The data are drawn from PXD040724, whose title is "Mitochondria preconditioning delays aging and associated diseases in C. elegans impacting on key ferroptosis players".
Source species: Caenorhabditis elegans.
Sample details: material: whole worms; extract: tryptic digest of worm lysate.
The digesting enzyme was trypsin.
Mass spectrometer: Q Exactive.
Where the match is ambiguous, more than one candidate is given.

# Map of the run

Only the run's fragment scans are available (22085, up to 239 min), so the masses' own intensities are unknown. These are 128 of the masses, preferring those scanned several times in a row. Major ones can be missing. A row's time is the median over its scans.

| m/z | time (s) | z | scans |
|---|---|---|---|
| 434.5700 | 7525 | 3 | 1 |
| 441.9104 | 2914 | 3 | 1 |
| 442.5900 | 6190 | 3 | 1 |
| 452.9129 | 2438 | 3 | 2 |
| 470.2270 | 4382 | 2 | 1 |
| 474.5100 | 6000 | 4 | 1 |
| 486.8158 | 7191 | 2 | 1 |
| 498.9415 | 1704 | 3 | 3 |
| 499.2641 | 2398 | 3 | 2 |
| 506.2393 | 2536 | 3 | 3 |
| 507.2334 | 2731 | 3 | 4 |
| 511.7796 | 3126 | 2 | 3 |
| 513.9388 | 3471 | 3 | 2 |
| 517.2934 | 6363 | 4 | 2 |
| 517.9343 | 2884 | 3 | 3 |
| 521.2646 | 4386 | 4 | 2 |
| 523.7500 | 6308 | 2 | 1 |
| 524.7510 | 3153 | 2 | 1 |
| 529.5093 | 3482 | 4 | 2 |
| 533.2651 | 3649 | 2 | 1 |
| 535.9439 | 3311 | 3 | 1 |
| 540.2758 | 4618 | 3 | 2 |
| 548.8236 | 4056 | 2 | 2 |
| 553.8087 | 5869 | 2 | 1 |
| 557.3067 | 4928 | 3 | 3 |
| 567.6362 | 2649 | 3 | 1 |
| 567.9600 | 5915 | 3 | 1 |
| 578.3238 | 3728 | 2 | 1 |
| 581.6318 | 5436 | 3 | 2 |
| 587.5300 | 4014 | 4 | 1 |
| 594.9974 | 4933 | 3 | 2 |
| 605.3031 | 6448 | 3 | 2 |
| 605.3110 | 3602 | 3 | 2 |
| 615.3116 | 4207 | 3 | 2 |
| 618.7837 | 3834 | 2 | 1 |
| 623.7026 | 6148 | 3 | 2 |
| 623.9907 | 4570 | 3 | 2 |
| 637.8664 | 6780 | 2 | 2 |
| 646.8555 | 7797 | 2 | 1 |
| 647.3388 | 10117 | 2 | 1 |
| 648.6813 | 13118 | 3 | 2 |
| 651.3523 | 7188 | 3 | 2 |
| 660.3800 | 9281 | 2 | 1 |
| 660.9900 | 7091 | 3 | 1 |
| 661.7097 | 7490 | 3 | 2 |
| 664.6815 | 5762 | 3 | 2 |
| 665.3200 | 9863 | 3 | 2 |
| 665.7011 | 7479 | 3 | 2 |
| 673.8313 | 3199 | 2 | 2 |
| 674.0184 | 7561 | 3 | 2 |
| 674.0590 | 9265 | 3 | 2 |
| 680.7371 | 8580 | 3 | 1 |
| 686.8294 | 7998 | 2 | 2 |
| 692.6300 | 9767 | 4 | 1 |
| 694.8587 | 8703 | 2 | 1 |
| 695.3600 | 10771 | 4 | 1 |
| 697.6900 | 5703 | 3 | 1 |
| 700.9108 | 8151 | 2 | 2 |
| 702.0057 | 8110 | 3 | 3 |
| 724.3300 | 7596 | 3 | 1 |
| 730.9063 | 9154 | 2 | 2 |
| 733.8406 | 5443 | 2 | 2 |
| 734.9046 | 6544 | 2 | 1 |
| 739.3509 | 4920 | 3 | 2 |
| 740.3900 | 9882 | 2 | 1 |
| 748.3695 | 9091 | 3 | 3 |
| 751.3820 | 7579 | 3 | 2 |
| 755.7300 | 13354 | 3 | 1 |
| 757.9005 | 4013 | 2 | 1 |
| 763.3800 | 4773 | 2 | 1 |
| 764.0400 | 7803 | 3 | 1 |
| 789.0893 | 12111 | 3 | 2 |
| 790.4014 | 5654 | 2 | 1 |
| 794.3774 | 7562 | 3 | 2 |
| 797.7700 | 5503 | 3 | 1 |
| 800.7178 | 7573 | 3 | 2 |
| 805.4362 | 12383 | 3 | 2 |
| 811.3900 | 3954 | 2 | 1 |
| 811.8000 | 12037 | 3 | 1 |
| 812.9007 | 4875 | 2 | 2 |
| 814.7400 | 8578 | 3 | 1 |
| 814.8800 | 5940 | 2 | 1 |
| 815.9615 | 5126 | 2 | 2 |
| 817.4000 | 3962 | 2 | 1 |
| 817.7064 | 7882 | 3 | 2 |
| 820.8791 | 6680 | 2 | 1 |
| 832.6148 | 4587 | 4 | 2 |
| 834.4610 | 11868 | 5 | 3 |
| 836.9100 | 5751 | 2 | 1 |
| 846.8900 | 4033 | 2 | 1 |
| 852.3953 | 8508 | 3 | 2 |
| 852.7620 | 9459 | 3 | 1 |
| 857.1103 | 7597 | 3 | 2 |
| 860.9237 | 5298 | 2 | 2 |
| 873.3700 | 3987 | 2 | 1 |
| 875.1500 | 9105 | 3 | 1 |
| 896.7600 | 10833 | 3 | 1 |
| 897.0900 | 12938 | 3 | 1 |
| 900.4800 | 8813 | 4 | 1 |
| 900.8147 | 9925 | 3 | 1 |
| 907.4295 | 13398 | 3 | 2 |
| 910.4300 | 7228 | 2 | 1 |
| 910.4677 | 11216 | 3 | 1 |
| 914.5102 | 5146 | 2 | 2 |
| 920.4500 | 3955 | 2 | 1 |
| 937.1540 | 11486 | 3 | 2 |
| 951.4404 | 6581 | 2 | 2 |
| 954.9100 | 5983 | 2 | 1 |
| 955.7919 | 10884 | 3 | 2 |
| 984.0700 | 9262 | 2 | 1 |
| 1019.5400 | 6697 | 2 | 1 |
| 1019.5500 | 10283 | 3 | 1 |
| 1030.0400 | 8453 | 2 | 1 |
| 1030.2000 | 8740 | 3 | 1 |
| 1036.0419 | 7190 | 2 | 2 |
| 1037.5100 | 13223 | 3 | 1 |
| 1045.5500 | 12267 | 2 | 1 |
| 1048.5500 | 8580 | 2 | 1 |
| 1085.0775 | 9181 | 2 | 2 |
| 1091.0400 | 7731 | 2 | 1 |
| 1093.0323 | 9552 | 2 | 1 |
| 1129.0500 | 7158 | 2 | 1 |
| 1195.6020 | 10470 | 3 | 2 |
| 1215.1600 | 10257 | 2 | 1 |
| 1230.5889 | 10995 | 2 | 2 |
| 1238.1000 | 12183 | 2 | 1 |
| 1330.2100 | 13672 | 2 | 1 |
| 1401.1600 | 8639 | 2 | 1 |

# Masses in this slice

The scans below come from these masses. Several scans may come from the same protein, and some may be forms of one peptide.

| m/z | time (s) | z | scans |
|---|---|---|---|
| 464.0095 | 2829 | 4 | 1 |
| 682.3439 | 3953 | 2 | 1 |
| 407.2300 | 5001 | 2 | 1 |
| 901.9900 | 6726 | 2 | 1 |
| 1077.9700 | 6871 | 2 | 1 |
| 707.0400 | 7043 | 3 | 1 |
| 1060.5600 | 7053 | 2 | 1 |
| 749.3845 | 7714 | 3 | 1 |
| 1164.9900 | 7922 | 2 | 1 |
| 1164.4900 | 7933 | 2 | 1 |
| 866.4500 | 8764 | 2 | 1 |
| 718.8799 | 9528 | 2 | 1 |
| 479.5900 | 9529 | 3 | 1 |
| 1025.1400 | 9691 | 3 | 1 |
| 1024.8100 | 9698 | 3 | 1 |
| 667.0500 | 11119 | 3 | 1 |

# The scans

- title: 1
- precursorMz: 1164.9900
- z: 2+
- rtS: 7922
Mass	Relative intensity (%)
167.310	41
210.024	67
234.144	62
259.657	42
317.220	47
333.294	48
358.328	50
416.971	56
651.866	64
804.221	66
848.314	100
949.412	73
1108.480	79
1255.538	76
ID: FSNDNQFGYFC(cam)WNEDAVSK at M+1 [tentative, 50%]
Source protein: Serine carboxypeptidase ctsa-3.1 (ctsa-3.1, P52716), if the peptide is right
Peak assignments: y2 at 234.144, y9 at 1108.480, y10 at 1255.538

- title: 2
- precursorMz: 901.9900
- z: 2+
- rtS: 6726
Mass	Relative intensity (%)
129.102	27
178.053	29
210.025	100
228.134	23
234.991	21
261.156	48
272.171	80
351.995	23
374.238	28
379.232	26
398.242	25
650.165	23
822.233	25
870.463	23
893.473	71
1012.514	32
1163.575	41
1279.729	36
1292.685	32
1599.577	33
ID: IGINLKDEEMATLLNK at M+1 [good, 90%]
Source protein: Phenylalanine--tRNA ligase beta subunit (fars-3, Q19713)
Peak assignments: y1-H2O at 129.102, y2 at 261.156, y3 at 374.238, b4 at 398.242, b9 at 1012.514, y10 at 1163.575

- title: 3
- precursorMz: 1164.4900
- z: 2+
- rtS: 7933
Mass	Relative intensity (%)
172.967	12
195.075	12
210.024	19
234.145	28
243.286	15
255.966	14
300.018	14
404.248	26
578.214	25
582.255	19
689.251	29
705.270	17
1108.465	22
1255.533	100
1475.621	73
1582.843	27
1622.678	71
ID: FSNDNQFGYFC(cam)WNEDAVSK [good, 90%]
Source protein: Serine carboxypeptidase ctsa-3.1 (ctsa-3.1, P52716)
Peak assignments: y2 at 234.145, y4 at 404.248, b5 at 578.214, b6-NH3 at 689.251, y9 at 1108.465, y10 at 1255.533, y12 at 1475.621, y13 at 1622.678

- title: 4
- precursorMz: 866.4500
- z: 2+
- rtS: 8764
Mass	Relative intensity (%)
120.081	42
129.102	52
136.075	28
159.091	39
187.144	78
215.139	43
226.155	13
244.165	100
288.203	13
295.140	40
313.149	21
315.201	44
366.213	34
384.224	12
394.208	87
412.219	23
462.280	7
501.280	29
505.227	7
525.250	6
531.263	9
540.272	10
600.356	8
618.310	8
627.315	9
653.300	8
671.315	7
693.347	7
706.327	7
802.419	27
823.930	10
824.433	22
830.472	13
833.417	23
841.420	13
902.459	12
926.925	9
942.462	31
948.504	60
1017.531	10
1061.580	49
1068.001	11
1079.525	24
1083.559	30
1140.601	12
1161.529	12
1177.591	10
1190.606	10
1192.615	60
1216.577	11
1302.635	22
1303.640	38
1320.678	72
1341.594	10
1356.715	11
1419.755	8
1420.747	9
ID: AGPSVQMISNFVWAPK [firm, 99%]
Source protein: Serine carboxypeptidase ctsa-3.1 (ctsa-3.1, P52716)
Peak assignments: imm(F) at 120.081, y1-H2O at 129.102, imm(W) at 159.091, y2-H2O at 226.155, y2 at 244.165, b4-H2O at 295.140, b4 at 313.149, y3 at 315.201, a5 at 384.224, b5-H2O at 394.208, b5 at 412.219, y4 at 501.280, b6 at 540.272, y5 at 600.356, b7-H2O at 653.300, b7 at 671.315, y14++ at 802.419, y8 at 948.504, y9 at 1061.580, y10 at 1192.615, y11-NH3 at 1303.640, y11 at 1320.678, y12 at 1419.755, y12 isotope at 1420.747

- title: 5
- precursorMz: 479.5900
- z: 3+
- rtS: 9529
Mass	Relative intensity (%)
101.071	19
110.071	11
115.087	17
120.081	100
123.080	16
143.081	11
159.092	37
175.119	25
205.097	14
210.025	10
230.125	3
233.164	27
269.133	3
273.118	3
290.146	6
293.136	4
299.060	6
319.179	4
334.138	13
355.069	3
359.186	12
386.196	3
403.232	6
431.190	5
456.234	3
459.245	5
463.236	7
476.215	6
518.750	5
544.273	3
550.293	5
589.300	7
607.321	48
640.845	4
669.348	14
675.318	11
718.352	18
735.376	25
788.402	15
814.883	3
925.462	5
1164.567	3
ID: AAGFEIIQGFLDR [firm, 99%]
Source protein: Phenylalanine--tRNA ligase beta subunit (fars-3, Q19713)
Peak assignments: imm(Q) at 101.071, a2 at 115.087, imm(F) at 120.081, b2 at 143.081, y1 at 175.119, int GF at 205.097, y2-NH3 at 273.118, y2 at 290.146, int GFE at 334.138, y6-H2O++ at 359.186, y3 at 403.232, b5 at 476.215, y4 at 550.293, b6 at 589.300, y5 at 607.321, y6-NH3 at 718.352, y6 at 735.376

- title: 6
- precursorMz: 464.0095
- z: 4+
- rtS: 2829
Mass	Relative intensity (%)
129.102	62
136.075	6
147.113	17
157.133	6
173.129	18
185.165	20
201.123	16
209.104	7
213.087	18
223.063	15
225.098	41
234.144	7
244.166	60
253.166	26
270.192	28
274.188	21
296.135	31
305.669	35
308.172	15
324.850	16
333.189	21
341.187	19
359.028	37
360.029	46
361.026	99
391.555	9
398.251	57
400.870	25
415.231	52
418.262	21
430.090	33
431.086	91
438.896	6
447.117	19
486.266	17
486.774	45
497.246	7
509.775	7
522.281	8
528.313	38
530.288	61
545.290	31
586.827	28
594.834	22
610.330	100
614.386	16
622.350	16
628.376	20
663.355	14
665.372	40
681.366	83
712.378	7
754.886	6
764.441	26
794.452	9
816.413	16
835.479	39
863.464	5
ID: LRQPDALSHAVHIGNPK [firm, 99%]
Source protein: Phenylalanine--tRNA ligase beta subunit (fars-3, Q19713)
Peak assignments: y1-H2O at 129.102, y1 at 147.113, int LS-CO at 173.129, int LS at 201.123, int HA at 209.104, int PD at 213.087, int SH at 225.098, y2 at 244.166, b2-NH3 at 253.166, b2 at 270.192, int SHA at 296.135, b5++ at 305.669, int HAV at 308.172, y9+++ at 324.850, y6++ at 333.189, b6++ at 341.187, y11+++ at 391.555, b3 at 398.251, y4 at 415.231, y9++ at 486.774, int RQPD at 497.246, b9++ at 509.775, y5 at 528.313, y10++ at 530.288, b10++ at 545.290, y11++ at 586.827, b5 at 610.330, y12++ at 622.350, b12++ at 663.355, y6 at 665.372, b6 at 681.366, y7 at 764.441, b7 at 794.452, y8 at 835.479, b8-H2O at 863.464

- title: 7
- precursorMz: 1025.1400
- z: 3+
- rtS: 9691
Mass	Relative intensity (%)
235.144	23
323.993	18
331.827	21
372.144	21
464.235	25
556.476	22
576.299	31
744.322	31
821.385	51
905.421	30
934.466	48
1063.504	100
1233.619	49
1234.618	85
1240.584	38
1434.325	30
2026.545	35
ID: VYSEKEFDELC(cam)FEYGLELDEITSEK at M+1 [good, 90%]
Source protein: Phenylalanine--tRNA ligase beta subunit (fars-3, Q19713)
Peak assignments: a2 at 235.144, y4 at 464.235, y7 at 821.385, y8 at 934.466, y9 at 1063.504, y11 at 1233.619, y11 isotope at 1234.618, b10 at 1240.584

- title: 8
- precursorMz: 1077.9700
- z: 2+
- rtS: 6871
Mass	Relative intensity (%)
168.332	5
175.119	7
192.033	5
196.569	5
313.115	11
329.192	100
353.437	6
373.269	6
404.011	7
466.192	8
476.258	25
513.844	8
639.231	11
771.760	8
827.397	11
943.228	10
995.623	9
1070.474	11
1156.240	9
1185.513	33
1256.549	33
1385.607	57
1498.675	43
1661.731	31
ID: DGTGYYIEADENSTYFPGR [firm, 99%]
Source protein: Phenylalanine--tRNA ligase beta subunit (fars-3, Q19713)
Peak assignments: y1 at 175.119, b4-H2O at 313.115, y3 at 329.192, int NSTY at 466.192, y4 at 476.258, b6-H2O at 639.231, y7 at 827.397, y9 at 1070.474, y10 at 1185.513, y11 at 1256.549, y12 at 1385.607, y13 at 1498.675, y14 at 1661.731

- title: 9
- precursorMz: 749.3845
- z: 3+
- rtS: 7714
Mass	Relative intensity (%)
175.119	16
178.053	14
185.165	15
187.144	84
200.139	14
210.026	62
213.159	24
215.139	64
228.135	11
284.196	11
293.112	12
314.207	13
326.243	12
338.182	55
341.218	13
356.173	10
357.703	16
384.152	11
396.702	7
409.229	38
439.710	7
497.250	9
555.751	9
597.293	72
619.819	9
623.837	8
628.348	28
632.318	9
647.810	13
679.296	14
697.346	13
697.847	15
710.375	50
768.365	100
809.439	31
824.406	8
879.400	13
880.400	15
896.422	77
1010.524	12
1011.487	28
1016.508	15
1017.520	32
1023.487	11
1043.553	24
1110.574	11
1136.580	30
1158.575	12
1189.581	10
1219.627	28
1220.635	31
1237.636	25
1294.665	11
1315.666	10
ID: TLVAIGTHDLDTIQGPFEYR [good, 90%]
Source protein: Phenylalanine--tRNA ligase beta subunit (fars-3, Q19713)
Peak assignments: y1 at 175.119, int LV-CO at 185.165, a2 at 187.144, int LV at 213.159, b2 at 215.139, int LVA at 284.196, int EY at 293.112, b3 at 314.207, y2 at 338.182, int VAIG at 341.218, y5++ at 356.173, y7-H2O++ at 439.710, y6 at 768.365, y7-NH3 at 879.400, y7 at 896.422, y18++ at 1016.508, b11 at 1136.580, b12-H2O at 1219.627, b12-H2O isotope at 1220.635, b12 at 1237.636

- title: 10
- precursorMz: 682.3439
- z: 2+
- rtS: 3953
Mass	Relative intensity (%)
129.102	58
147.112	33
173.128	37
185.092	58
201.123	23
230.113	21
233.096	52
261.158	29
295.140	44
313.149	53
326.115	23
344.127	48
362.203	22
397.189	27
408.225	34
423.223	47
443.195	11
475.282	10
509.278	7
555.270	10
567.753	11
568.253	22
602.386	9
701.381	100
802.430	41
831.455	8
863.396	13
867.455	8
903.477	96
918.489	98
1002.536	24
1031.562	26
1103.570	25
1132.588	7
ID: EMTVTTPEINTK [firm, 99%]
Source protein: Phenylalanine--tRNA ligase beta subunit (fars-3, Q19713)
Peak assignments: y1-H2O at 129.102, y1 at 147.112, a2 at 233.096, b3-H2O at 344.127, y3 at 362.203, b4-H2O at 443.195, y4 at 475.282, y6 at 701.381, y7 at 802.430, y8 at 903.477, y9 at 1002.536

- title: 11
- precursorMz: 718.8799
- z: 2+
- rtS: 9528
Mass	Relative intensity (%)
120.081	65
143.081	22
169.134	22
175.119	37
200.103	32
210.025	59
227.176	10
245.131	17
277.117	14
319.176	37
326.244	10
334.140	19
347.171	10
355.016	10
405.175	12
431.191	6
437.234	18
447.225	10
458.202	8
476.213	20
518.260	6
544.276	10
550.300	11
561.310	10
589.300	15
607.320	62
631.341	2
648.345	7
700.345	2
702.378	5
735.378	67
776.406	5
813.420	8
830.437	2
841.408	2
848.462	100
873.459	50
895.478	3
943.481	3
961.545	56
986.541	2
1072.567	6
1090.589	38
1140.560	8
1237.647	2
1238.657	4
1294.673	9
Same neutral mass as scan 5, at another charge and at about the same time. Recurring here: that scan's b2, b5, b6, y1, y4, y5 and y6.
ID: AAGFEIIQGFLDR [firm, 99%]
Source protein: Phenylalanine--tRNA ligase beta subunit (fars-3, Q19713)
Peak assignments: imm(F) at 120.081, b2 at 143.081, y1 at 175.119, b3 at 200.103, int II at 227.176, int FE at 277.117, a4 at 319.176, int GFE at 334.140, b4 at 347.171, int AGFE at 405.175, int GFEI at 447.225, b5-H2O at 458.202, b5 at 476.213, y4 at 550.300, b6 at 589.300, y5 at 607.320, b7 at 702.378, y6 at 735.378, b8-NH3 at 813.420, b8 at 830.437, y7 at 848.462, y8 at 961.545, y9 at 1090.589, y10 at 1237.647, y11 at 1294.673

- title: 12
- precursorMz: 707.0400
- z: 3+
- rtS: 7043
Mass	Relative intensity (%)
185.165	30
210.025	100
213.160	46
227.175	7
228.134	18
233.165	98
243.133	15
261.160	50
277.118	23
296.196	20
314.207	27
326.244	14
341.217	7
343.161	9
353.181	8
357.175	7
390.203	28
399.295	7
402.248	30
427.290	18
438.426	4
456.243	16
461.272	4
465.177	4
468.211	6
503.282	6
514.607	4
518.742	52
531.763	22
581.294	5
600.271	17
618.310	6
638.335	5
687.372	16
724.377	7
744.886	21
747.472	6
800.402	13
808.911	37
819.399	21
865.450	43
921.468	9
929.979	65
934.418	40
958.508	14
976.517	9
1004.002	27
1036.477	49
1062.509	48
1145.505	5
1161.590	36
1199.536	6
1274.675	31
ID: LFELQDVIVKDSNTDVGAR [firm, 99%]
Source protein: Phenylalanine--tRNA ligase beta subunit (fars-3, Q19713)
Peak assignments: int VI-CO at 185.165, int VI at 213.160, int VGA at 228.134, a2 at 233.165, int EL at 243.133, b2 at 261.160, int FE at 277.118, int QDV at 343.161, int LQD at 357.175, b3 at 390.203, y4 at 402.248, int LQDV at 456.243, b4 at 503.282, y10++ at 531.763, y11++ at 581.294, y6 at 618.310, y13++ at 687.372, y14++ at 744.886, y15-NH3++ at 800.402, y15++ at 808.911, y8 at 819.399, y16++ at 865.450, y17-NH3++ at 921.468, y17++ at 929.979, y9 at 934.418, b8 at 958.508, y10 at 1062.509, y11 at 1161.590, y12 at 1274.675

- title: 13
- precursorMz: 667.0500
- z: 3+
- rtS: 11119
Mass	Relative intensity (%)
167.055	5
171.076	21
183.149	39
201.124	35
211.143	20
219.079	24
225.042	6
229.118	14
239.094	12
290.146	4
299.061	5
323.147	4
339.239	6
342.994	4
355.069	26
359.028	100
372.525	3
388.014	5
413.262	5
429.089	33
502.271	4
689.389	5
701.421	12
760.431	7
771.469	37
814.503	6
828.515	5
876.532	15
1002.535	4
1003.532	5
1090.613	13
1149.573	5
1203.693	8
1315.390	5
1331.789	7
ID: DMPLPLKLFELQDVIVK at M+1 [good, 90%]
Source protein: Phenylalanine--tRNA ligase beta subunit (fars-3, Q19713)
Peak assignments: a2 at 219.079, int PLK at 339.239, y6 at 701.421, y13++ at 771.469, y7 at 814.503, y15++ at 876.532, y9 at 1090.613, y10 at 1203.693, y11 at 1331.789

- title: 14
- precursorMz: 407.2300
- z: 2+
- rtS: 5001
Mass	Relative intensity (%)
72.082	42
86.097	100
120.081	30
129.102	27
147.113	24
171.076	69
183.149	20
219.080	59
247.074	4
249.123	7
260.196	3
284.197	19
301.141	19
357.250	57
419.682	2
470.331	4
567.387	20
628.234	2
ID: DMPLPLK [firm, 99%]
Source protein: Phenylalanine--tRNA ligase beta subunit (fars-3, Q19713)
Peak assignments: imm(L/I) at 86.097, y1-H2O at 129.102, y1 at 147.113, a2 at 219.080, b2 at 247.074, y2 at 260.196, y5++ at 284.197, y3 at 357.250, y4 at 470.331, y5 at 567.387

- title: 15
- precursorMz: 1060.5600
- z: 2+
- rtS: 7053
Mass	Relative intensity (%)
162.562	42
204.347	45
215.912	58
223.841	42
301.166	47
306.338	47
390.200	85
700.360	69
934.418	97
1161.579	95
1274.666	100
ID: LFELQDVIVKDSNTDVGAR at M+1 [tentative, 60%]
Source protein: Phenylalanine--tRNA ligase beta subunit (fars-3, Q19713), if the peptide is right
Peak assignments: b3 at 390.200, y9 at 934.418, y11 at 1161.579, y12 at 1274.666

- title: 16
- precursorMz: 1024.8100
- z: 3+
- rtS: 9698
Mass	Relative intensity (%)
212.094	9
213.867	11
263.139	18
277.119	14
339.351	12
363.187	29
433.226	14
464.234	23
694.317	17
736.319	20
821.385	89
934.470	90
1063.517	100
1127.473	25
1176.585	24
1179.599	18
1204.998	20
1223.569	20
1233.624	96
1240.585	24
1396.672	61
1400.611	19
ID: VYSEKEFDELC(cam)FEYGLELDEITSEK [good, 90%]
Source protein: Phenylalanine--tRNA ligase beta subunit (fars-3, Q19713)
Peak assignments: b2 at 263.139, int EF at 277.119, y3 at 363.187, y4 at 464.234, y7 at 821.385, y8 at 934.470, y9 at 1063.517, b9 at 1127.473, y10 at 1176.585, b10-NH3 at 1223.569, y11 at 1233.624, b10 at 1240.585, y12 at 1396.672, b11 at 1400.611

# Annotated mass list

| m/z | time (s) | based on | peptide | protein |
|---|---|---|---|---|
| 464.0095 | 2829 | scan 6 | LRQPDALSHAVHIGNPK | fars-3 |
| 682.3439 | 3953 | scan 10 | EMTVTTPEINTK | fars-3 |
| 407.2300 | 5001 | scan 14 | DMPLPLK | fars-3 |
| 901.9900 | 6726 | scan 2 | IGINLKDEEMATLLNK at M+1 | fars-3 |
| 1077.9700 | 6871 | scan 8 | DGTGYYIEADENSTYFPGR | fars-3 |
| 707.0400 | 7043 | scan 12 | LFELQDVIVKDSNTDVGAR | fars-3 |
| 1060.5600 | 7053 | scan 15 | LFELQDVIVKDSNTDVGAR at M+1 (uncertain) | fars-3, if the peptide is right |
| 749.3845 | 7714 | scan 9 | TLVAIGTHDLDTIQGPFEYR | fars-3 |
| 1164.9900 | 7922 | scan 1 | FSNDNQFGYFC(cam)WNEDAVSK at M+1 (uncertain) | ctsa-3.1, if the peptide is right |
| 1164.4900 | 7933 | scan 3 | FSNDNQFGYFC(cam)WNEDAVSK | ctsa-3.1 |
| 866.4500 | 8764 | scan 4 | AGPSVQMISNFVWAPK | ctsa-3.1 |
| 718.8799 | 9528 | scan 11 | AAGFEIIQGFLDR | fars-3 |
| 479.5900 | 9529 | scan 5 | AAGFEIIQGFLDR | fars-3 |
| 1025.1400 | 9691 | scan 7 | VYSEKEFDELC(cam)FEYGLELDEITSEK at M+1 | fars-3 |
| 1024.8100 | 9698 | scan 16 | VYSEKEFDELC(cam)FEYGLELDEITSEK | fars-3 |
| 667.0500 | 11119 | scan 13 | DMPLPLKLFELQDVIVK at M+1 | fars-3 |

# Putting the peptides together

- Scans 2, 5, 6, 7, 8, 9, 10, 11, 12, 13, 14 and 16: 10 peptides of Phenylalanine--tRNA ligase beta subunit (fars-3, Q19713). These scans cover residues 18-42, 156-175, 308-335, 428-444, 468-493, 506-518 and 530-548 of its 591 residues. Scan 15 may belong here too.
- Scans 3 and 4: 2 peptides of Serine carboxypeptidase ctsa-3.1 (ctsa-3.1, P52716). These scans cover residues 356-374 and 514-529 of its 574 residues. Scan 1 may belong here too.